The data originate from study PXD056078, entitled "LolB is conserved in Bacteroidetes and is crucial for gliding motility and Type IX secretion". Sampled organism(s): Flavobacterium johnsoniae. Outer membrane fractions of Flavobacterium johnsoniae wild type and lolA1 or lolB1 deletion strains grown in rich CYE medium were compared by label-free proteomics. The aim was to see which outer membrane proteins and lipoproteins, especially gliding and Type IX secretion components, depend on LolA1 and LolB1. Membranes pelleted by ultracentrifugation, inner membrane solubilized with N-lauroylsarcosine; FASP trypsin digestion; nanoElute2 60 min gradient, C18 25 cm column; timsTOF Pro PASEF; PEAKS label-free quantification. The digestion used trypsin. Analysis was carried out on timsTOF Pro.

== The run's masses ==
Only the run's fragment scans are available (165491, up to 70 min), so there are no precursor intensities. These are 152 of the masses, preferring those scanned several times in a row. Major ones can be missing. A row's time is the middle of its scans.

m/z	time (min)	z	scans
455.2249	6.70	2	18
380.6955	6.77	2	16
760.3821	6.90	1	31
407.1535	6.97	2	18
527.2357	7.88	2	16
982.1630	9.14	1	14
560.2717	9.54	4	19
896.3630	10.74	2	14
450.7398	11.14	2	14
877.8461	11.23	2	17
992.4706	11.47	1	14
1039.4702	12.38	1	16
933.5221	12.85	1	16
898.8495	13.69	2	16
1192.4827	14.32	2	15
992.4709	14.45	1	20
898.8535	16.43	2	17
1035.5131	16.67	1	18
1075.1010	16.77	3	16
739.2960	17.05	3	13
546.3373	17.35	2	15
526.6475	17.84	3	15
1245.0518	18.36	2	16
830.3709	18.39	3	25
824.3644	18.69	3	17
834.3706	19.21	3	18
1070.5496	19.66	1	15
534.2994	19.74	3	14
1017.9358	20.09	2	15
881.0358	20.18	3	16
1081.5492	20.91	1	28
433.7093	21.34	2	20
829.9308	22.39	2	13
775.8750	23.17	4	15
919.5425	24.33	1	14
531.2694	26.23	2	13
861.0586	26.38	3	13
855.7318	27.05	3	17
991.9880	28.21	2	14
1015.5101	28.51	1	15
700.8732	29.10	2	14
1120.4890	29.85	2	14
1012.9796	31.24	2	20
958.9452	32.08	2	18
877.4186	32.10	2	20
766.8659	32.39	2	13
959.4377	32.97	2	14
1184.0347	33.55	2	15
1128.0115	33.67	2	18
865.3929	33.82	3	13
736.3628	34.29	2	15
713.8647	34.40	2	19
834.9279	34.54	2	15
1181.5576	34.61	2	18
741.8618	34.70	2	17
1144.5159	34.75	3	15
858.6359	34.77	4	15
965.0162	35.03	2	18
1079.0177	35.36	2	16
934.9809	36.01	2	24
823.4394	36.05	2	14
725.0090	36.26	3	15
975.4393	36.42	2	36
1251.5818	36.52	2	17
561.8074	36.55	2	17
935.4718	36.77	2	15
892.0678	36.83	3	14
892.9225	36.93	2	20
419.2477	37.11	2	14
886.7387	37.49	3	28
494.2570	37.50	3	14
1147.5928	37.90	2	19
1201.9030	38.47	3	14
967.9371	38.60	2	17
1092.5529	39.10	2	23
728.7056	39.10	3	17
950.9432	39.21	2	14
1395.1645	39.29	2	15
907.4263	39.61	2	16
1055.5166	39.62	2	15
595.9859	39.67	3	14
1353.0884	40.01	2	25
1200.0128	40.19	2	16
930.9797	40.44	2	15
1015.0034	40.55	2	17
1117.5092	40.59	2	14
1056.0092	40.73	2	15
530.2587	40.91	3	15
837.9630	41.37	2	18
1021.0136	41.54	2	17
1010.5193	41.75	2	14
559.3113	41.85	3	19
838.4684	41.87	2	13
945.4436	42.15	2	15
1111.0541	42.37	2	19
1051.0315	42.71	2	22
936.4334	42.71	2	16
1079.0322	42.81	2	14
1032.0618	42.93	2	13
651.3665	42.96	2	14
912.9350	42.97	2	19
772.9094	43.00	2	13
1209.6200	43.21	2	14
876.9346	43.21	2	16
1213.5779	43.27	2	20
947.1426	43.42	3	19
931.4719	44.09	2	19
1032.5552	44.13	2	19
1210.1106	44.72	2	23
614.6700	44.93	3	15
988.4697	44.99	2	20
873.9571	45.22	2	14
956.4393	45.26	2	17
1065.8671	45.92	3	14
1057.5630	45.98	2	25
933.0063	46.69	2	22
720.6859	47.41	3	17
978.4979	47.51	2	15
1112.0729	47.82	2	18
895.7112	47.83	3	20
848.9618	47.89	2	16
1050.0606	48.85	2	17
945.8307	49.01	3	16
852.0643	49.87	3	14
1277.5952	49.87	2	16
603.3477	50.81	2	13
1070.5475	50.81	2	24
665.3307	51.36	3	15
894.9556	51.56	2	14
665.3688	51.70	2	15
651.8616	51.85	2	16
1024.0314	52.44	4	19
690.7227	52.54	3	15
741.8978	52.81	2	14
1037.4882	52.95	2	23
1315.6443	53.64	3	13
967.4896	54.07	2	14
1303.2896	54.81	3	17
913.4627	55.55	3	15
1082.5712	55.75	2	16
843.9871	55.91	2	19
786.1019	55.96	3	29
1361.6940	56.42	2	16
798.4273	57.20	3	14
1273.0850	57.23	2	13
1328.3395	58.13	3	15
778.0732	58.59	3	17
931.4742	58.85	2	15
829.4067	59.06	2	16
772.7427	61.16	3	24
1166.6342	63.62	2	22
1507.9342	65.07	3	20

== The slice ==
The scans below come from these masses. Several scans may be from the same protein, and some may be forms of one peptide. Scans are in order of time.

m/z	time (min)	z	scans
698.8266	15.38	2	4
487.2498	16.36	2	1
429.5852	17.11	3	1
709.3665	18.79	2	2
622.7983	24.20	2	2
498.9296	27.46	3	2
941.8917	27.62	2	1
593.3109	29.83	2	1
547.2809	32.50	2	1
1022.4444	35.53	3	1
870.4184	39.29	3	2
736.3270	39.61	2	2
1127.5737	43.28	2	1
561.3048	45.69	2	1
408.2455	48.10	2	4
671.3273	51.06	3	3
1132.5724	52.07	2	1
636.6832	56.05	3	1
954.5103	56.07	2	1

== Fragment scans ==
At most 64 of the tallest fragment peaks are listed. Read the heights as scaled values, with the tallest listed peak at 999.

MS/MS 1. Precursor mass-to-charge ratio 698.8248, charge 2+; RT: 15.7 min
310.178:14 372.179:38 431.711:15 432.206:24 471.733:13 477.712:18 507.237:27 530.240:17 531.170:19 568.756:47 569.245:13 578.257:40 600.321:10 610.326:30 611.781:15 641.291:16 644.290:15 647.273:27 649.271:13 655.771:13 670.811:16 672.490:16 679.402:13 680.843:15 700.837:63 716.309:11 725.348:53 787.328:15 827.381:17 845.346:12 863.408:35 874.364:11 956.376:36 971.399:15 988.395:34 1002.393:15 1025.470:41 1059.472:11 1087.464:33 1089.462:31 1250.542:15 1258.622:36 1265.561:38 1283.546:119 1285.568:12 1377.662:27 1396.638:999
Top candidate: LEEYHDSNVYK
Est. probability: 99%
Other possibilities: nothing close
Source protein: histidine kinase (SAMN05444388_11318, A0A1M5U682)
Ion assignments: y2 310.178; y5 610.326; y6 725.348; y7^2 431.711; y8 1025.470; y10 1283.546; b3 372.179; b6 787.328; b7 874.364; b8 988.395; b9 1087.464; b10 1250.542; y9-18^2 568.756; y9-17^2 569.245; y10-18 1265.561; a9 1059.472; precursor 1396.638

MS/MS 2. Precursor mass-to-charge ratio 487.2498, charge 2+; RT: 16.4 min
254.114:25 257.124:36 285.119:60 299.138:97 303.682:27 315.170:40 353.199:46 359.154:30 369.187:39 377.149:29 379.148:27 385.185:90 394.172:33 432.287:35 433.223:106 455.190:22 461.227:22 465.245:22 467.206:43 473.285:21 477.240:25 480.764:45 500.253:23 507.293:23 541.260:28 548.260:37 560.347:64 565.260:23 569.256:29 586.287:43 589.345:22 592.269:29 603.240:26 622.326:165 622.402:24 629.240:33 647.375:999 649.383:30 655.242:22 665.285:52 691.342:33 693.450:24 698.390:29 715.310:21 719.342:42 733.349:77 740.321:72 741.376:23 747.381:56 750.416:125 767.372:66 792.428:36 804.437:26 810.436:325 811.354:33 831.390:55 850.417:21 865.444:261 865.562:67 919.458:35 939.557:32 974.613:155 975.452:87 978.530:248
Top candidate: YYSQSVVK
Est. probability: 99%
Other possibilities: nothing close
Source protein: DNA-binding response regulator, NarL/FixJ family, contains REC and HTH domains (SAMN05444388_10916, A0A1M6P7Q0)
Ion assignments: y4 432.287; y5 560.347; y6 647.375; y7 810.436; y7-18 792.428; a2 299.138

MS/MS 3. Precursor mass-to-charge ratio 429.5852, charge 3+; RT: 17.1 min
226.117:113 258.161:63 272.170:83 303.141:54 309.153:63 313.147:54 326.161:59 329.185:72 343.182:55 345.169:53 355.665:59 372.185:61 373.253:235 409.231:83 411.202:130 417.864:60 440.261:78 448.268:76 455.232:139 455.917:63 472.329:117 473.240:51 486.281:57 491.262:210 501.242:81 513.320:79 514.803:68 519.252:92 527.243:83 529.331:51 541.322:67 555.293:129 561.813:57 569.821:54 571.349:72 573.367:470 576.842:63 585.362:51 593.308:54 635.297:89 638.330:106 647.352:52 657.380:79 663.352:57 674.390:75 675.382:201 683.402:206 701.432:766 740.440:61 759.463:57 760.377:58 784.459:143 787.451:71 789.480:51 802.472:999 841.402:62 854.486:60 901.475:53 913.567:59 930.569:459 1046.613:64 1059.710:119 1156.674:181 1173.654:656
Top candidate: IGADKTQTVVVR
Est. probability: 99%
Other possibilities: nothing close
Source protein: Biopolymer transport protein ExbD (SAMN05444388_103445, A0A1M5LF30)
Ion assignments: y3 373.253; y4 472.329; y5 573.367; y6 701.432; y7 802.472; y8 930.569; y11 1173.654; y7-18 784.459; int GADK 372.185

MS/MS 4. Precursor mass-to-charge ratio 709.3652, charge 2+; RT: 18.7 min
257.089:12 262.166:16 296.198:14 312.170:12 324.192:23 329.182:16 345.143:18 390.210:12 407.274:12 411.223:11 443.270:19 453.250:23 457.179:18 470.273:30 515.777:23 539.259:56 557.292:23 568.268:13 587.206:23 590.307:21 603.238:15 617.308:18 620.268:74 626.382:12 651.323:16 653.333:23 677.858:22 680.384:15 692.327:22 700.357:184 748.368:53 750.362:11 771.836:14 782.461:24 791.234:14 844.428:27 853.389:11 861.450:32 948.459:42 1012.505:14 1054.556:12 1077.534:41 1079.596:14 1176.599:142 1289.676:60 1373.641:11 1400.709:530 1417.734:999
Top candidate: QLVESIKDDSQR
Est. probability: 99%
Other possibilities: nothing close
Source protein: histidine kinase (SAMN05444388_11318, A0A1M5U682)
Ion assignments: y3 390.210; y5 620.268; y6 748.368; y7 861.450; y8 948.459; y9 1077.534; y9^2 539.259; y10 1176.599; y11 1289.676; b4 470.273; b5 557.292; y5-17 603.238; y7-17 844.428; b3-17 324.192; precursor-18^2 700.357; precursor 1417.734

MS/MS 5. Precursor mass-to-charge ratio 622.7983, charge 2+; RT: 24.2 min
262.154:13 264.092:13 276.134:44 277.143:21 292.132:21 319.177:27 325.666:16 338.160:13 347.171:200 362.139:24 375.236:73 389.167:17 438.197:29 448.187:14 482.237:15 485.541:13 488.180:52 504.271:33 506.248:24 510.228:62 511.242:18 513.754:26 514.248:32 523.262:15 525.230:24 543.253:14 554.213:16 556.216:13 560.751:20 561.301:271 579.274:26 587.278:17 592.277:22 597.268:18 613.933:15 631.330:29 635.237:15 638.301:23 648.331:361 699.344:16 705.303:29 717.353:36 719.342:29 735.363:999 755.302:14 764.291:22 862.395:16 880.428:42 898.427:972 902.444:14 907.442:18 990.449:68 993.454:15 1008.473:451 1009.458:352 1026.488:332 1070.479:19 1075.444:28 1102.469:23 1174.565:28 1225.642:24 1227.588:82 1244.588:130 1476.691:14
Top candidate: AFQYSSGELSR
Est. probability: 99%
Other possibilities: nothing close
Source protein: Fructose-1,6-bisphosphatase class 1 (fbp, A5FMJ5)
Ion assignments: y2 262.154; y3 375.236; y4 504.271; y5 561.301; y6 648.331; y7 735.363; y8 898.427; y9 1026.488; y9^2 513.754; y10^2 587.278; b3 347.171; b4 510.228; b5 597.268; b10 1070.479; y7-18 717.353; y8-18 880.428; y9-18 1008.473; y9-17 1009.458; a3 319.177; a4 482.237; precursor 1244.588; int FQ 276.134; int QY 292.132

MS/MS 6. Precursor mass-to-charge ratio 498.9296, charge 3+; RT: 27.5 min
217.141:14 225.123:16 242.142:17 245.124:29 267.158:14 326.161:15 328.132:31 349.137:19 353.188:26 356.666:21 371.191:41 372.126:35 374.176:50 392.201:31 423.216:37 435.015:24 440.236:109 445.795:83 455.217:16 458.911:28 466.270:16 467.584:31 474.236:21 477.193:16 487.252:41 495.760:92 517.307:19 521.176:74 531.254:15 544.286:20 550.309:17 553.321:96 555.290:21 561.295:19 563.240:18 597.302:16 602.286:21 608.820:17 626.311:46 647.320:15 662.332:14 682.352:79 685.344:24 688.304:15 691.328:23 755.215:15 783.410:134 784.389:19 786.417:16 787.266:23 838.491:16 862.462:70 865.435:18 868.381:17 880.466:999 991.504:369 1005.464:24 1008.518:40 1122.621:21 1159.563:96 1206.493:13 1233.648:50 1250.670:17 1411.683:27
Top candidate: IMEIQPTELHQR
Est. probability: 99%
Other possibilities: nothing close
Source protein: Fructose-1,6-bisphosphatase class 1 (fbp, A5FMJ5)
Ion assignments: y3 440.236; y4 553.321; y5 682.352; y6 783.410; y7 880.466; y8 1008.518; y10 1250.670; b3 374.176; b4 487.252; y3-17 423.216; y7-18 862.462; y8-17 991.504; y8-18^2 495.760; b5-18 597.302; a2 217.141; int EIQ 371.191

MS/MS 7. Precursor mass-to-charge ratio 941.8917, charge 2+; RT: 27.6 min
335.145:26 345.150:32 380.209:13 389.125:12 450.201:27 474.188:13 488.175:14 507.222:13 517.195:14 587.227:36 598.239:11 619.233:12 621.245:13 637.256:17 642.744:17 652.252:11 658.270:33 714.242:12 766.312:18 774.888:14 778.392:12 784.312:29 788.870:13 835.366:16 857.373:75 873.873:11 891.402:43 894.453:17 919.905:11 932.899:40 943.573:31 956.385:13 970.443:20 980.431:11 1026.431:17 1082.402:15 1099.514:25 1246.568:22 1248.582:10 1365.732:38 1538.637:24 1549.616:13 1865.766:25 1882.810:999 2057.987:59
Top candidate: TNEYEFEIAQAHDC[Carbamidomethyl]R
Est. probability: 90%
Other possibilities: nothing close
Source protein: DNA-binding response regulator, NarL/FixJ family, contains REC and HTH domains (SAMN05444388_10916, A0A1M6P7Q0)
Ion assignments: y2 335.145; y4 587.227; y5 658.270; y7 857.373; y8 970.443; y9 1099.514; y10 1246.568; b5 637.256; b6 784.312; b8 1026.431; b5-18 619.233; b6-18 766.312; precursor-18^2 932.899

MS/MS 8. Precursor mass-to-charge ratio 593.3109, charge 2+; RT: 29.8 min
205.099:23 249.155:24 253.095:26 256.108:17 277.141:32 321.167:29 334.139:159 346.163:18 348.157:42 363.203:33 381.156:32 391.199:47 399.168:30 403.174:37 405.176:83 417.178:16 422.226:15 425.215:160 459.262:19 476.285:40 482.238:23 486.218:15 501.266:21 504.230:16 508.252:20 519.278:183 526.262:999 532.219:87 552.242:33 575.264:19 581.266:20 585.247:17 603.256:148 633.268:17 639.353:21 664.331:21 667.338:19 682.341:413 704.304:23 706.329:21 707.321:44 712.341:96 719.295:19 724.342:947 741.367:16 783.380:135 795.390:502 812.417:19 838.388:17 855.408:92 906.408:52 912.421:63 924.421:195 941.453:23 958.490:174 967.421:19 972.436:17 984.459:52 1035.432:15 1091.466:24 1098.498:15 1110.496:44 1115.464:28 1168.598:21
Top candidate: GGIYIYPTSSK
Est. probability: 99%
Other possibilities: nothing close
Source protein: Fructose-1,6-bisphosphatase class 1 (fbp, A5FMJ5)
Ion assignments: y4 422.226; y5 519.278; y6 682.341; y8 958.490; b4 391.199; y5-18 501.266; y6-18 664.331; a4 363.203

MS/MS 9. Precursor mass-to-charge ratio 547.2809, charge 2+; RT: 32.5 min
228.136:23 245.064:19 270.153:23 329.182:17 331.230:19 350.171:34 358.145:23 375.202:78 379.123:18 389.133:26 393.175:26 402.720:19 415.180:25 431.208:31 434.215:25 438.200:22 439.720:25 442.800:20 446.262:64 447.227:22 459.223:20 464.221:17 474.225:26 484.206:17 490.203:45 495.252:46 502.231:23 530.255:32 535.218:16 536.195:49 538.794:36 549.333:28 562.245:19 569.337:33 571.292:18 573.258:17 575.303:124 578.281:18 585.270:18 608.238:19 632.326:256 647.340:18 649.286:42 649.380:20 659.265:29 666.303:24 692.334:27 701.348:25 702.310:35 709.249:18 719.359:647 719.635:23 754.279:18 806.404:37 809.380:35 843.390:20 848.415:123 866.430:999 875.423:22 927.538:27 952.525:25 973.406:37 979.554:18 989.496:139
Top candidate: NLFSGEDLAK
Est. probability: 99%
Other possibilities: nothing close
Source protein: DNA-binding response regulator, NarL/FixJ family, contains REC and HTH domains (SAMN05444388_10916, A0A1M6P7Q0)
Ion assignments: y3 331.230; y4 446.262; y5 575.303; y6 632.326; y7 719.359; y8 866.430; b2 228.136; b3 375.202; y7-18 701.348; y8-18 848.415; b5-17 502.231; int SGED 389.133; int GEDL 415.180

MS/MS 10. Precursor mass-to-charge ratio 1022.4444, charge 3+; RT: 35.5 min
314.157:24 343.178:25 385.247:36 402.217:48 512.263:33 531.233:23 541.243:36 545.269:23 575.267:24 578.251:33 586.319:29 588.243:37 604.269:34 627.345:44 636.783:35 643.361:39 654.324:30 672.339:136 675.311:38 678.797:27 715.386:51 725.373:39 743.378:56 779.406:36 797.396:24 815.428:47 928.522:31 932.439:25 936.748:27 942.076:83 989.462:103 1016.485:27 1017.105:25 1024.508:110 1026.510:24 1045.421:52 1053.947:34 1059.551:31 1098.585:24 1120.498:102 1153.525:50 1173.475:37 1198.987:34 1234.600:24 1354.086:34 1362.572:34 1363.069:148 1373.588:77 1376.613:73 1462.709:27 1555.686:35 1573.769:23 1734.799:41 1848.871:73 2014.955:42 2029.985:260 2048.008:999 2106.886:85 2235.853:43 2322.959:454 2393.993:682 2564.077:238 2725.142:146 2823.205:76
Top candidate: EIVC[Carbamidomethyl]GIASEENDDFITVQGSDNC[Carbamidomethyl]HNNK
Est. probability: 90%
Other possibilities: nothing close
Source protein: Fructose-1,6-bisphosphatase class 1 (fbp, A5FMJ5)
Ion assignments: y4 512.263; y9 1045.421; y10 1173.475; y11^2 636.783; y12 1373.588; y18 2106.886; y18^2 1053.947; y20 2322.959; y23 2564.077; y24^2 1362.572; y25 2823.205; b6 672.339; b7 743.378; b5-18 541.243; b6-18 654.324; b7-18 725.373; a7 715.386

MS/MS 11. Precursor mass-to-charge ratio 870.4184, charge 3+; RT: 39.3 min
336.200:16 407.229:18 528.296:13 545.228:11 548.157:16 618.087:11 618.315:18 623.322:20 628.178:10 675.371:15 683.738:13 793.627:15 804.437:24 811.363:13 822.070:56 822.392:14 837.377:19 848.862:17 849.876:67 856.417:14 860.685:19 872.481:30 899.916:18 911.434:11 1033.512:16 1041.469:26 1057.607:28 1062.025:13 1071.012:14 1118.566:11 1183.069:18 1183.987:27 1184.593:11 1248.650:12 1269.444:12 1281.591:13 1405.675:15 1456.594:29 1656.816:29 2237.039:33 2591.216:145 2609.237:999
Top candidate: FPENGNIYSVNEGNYVHFPQGVK
Est. probability: 60%
Other possibilities: nothing close
Source protein: Fructose-1,6-bisphosphatase class 1 (fbp, A5FMJ5), if the peptide is right
Ion assignments: y6 675.371; y11^2 623.322; y21^2 1183.069; b5 545.228; b18^2 1041.469; y15-18 1656.816; precursor 2609.237

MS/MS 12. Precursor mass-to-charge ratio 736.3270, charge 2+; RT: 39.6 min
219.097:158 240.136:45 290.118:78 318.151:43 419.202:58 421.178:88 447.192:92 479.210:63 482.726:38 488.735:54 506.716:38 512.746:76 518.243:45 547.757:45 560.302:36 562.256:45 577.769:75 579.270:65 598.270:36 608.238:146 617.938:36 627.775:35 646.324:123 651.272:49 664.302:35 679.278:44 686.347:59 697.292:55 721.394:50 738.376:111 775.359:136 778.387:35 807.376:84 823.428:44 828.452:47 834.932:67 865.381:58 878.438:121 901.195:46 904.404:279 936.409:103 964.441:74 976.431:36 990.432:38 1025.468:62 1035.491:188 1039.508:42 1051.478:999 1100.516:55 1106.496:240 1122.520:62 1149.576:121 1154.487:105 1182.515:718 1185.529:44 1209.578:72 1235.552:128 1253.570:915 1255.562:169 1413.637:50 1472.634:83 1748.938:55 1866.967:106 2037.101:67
Top candidate: SMVEKAEEFMAAE
Est. probability: 99%
Other possibilities: nothing close
Source protein: Fructose-1,6-bisphosphatase class 1 (fbp, A5FMJ5)
Ion assignments: y2 219.097; y4 421.178; y6 697.292; y9 1025.468; y10 1154.487; b3 318.151; b4 447.192; b6 646.324; b7 775.359; b8 904.404; b9 1051.478; b10 1182.515; b11 1253.570; y6-18 679.278; b11-18 1235.552

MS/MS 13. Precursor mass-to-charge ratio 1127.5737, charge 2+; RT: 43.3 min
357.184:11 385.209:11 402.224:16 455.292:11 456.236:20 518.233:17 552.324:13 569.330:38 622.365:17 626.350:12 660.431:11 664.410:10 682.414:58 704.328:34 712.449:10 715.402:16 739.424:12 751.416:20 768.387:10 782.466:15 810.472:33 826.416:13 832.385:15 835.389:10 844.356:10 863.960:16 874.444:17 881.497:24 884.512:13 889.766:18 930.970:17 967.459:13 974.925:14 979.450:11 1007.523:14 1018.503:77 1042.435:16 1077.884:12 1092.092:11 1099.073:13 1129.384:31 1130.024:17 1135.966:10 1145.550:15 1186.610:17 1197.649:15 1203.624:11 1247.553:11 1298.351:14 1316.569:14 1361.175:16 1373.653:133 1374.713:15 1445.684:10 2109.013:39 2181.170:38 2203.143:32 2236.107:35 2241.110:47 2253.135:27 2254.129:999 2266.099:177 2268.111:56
Top candidate: AGLVDIIGAAGEQNIQGEDQQK
Est. probability: 90%
Other possibilities: nothing close
Source protein: Fructose-1,6-bisphosphatase class 1 (fbp, A5FMJ5)
Ion assignments: y6 704.328; y7 832.385; y12 1373.653; b6 569.330; b7 682.414; b8 739.424; b9 810.472; b10 881.497; y20-17 2109.013; b7-18 664.410; precursor 2254.129

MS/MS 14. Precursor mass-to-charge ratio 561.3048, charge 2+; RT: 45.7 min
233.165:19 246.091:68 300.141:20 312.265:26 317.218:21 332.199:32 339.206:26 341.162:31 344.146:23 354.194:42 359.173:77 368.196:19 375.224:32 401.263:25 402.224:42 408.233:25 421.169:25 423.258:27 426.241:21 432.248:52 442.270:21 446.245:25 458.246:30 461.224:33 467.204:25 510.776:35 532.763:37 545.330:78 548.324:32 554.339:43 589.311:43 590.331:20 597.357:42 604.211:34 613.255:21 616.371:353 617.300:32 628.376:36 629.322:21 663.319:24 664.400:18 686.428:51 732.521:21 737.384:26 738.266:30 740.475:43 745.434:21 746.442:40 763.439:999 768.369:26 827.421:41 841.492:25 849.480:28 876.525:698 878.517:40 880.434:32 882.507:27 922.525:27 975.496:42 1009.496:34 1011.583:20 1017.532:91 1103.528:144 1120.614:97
Top candidate: NMIFALDGIK
Est. probability: 99%
Other possibilities: nothing close
Source protein: histidine kinase (SAMN05444388_11318, A0A1M5U682)
Ion assignments: y3 317.218; y4 432.248; y5 545.330; y6 616.371; y7 763.439; y8 876.525; b2 246.091; b3 359.173; b9 975.496; y7-18 745.434; b3-18 341.162; int IFA 332.199

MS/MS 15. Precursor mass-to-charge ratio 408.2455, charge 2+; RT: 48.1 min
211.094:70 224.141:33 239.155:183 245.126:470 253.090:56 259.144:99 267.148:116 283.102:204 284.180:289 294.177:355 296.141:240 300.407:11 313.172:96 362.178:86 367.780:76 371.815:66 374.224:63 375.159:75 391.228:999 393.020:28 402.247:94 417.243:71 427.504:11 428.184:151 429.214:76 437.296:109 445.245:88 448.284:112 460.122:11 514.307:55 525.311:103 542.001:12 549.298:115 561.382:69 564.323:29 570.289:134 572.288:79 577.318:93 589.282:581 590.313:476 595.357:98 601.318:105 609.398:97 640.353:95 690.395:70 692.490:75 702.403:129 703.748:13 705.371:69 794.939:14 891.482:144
Top candidate: not identified

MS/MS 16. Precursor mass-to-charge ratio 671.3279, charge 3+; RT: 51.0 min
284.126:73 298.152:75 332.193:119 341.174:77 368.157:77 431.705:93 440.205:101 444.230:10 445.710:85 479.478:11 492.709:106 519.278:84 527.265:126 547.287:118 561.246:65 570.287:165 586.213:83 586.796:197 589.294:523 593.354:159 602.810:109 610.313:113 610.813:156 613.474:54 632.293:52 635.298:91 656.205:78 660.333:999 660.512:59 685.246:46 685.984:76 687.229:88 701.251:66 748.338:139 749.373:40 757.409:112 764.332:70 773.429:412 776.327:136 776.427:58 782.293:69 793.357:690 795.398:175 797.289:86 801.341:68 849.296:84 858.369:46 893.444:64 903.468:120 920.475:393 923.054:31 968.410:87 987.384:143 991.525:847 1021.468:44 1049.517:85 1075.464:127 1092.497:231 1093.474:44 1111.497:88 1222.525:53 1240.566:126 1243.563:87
Top candidate: LLYEC[Carbamidomethyl]NPMAFIAEQAGGK
Est. probability: 90%
Other possibilities: nothing close
Source protein: Fructose-1,6-bisphosphatase class 1 (fbp, A5FMJ5)
Ion assignments: y4 332.193; y6 589.294; y7 660.333; y8 773.429; y9 920.475; y10 991.525; y12^2 610.313; b4 519.278; b6 793.357; b8 1021.468; b9 1092.497; y9-17 903.468; b6-17 776.327; b9-17 1075.464; b10-17 1222.525; y12^2 M+1 610.813

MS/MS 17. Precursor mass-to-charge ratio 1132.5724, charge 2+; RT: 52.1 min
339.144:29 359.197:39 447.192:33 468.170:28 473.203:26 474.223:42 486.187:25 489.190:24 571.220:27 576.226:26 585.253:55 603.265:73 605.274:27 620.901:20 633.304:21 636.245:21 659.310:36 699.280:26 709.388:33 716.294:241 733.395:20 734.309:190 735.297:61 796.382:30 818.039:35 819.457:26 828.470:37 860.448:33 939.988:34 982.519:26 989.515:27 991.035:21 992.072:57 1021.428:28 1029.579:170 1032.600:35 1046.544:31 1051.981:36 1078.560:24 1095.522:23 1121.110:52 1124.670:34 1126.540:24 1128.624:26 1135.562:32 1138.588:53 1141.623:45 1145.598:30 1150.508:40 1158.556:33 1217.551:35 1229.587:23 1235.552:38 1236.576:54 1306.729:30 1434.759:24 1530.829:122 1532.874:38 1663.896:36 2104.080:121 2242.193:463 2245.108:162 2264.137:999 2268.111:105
Top candidate: GTEVSEMPQYIPISLTEIEK
Est. probability: 90%
Other possibilities: nothing close
Source protein: DNA-binding response regulator, NarL/FixJ family, contains REC and HTH domains (SAMN05444388_10916, A0A1M6P7Q0)
Ion assignments: y7 819.457; y9 1029.579; y13 1530.829; b5 474.223; b6 603.265; b7 734.309; b11 1235.552; y10-18 1124.670; b6-18 585.253; b7-18 716.294; b11-18 1217.551; precursor 2264.137; int VSEM 447.192

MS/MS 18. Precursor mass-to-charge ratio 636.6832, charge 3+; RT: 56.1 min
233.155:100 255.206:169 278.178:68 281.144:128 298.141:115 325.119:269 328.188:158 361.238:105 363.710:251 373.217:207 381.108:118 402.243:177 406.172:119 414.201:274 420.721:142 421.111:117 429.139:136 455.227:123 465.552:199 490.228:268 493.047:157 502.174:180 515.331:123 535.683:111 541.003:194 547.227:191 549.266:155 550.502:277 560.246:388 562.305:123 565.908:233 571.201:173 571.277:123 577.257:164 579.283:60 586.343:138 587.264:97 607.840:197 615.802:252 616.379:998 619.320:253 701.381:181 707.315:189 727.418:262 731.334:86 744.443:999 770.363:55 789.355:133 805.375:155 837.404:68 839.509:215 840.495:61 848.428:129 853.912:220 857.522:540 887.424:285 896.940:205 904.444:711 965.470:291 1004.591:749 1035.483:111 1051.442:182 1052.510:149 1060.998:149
Top candidate: LDVYANEVFIQTLINR
Est. probability: 99%
Other possibilities: nothing close
Source protein: Fructose-1,6-bisphosphatase class 1 (fbp, A5FMJ5)
Ion assignments: y3 402.243; y4 515.331; y5 616.379; y6 744.443; y7 857.522; y8 1004.591; b3 328.188; b7 805.375; b8 904.444; y6-17 727.418; y7-18 839.509; y7-17 840.495; b8-17 887.424; int ANEV 414.201; int NEVF 490.228

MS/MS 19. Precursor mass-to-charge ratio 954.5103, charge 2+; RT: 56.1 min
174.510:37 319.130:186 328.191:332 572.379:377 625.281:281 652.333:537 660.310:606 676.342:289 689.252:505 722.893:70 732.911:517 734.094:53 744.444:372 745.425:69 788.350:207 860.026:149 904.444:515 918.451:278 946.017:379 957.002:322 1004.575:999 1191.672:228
Same neutral mass as scan 18, in a different charge state and at about the same time. Recurring here: scan 18's b3, b8, y6 and y8.
Top candidate: LDVYANEVFIQTLINR
Est. probability: 90%
Other possibilities: nothing close
Source protein: Fructose-1,6-bisphosphatase class 1 (fbp, A5FMJ5)
Ion assignments: y6 744.444; y8 1004.575; b3 328.191; b6 676.342; b8 904.444; b7-17 788.350; precursor-17^2 946.017

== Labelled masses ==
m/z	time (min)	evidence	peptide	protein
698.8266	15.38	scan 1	LEEYHDSNVYK	histidine kinase (A0A1M5U682)
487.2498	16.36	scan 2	YYSQSVVK	DNA-binding response regulator, NarL/FixJ family, contains REC and HTH domains (A0A1M6P7Q0)
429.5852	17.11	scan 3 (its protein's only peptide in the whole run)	IGADKTQTVVVR	Biopolymer transport protein ExbD (A0A1M5LF30) (rests on one peptide)
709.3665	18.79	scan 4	QLVESIKDDSQR	histidine kinase (A0A1M5U682)
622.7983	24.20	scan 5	AFQYSSGELSR	fbp
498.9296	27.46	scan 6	IMEIQPTELHQR	fbp
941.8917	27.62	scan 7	TNEYEFEIAQAHDC[Carbamidomethyl]R	DNA-binding response regulator, NarL/FixJ family, contains REC and HTH domains (A0A1M6P7Q0)
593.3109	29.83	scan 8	GGIYIYPTSSK	fbp
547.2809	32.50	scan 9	NLFSGEDLAK	DNA-binding response regulator, NarL/FixJ family, contains REC and HTH domains (A0A1M6P7Q0)
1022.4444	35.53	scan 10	EIVC[Carbamidomethyl]GIASEENDDFITVQGSDNC[Carbamidomethyl]HNNK	fbp
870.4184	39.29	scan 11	FPENGNIYSVNEGNYVHFPQGVK (uncertain)	fbp, if the peptide is right
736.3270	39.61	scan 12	SMVEKAEEFMAAE	fbp
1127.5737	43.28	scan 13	AGLVDIIGAAGEQNIQGEDQQK	fbp
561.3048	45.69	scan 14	NMIFALDGIK	histidine kinase (A0A1M5U682)
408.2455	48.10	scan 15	unknown	-
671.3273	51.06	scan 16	LLYEC[Carbamidomethyl]NPMAFIAEQAGGK	fbp
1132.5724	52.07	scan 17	GTEVSEMPQYIPISLTEIEK	DNA-binding response regulator, NarL/FixJ family, contains REC and HTH domains (A0A1M6P7Q0)
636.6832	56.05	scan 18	LDVYANEVFIQTLINR	fbp
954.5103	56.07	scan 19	LDVYANEVFIQTLINR	fbp

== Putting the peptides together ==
- Scans 1, 4 and 14: 3 peptides of histidine kinase (SAMN05444388_11318, A0A1M5U682). These scans cover residues 52-61, 214-224 and 390-401 of its 571 residues.
- Scans 2, 7, 9 and 17: 4 peptides of DNA-binding response regulator, NarL/FixJ family, contains REC and HTH domains (SAMN05444388_10916, A0A1M6P7Q0). These scans cover residues 39-53, 83-92, 151-158 and 184-203 of its 232 residues.
- Scans 5, 6, 8, 10, 12, 13, 16, 18 and 19: 8 peptides of Fructose-1,6-bisphosphatase class 1 (fbp, A5FMJ5). These scans cover residues 18-28, 47-111, 259-269, 277-294, 302-313 and 322-334 of its 334 residues. Scan 11 may belong here too.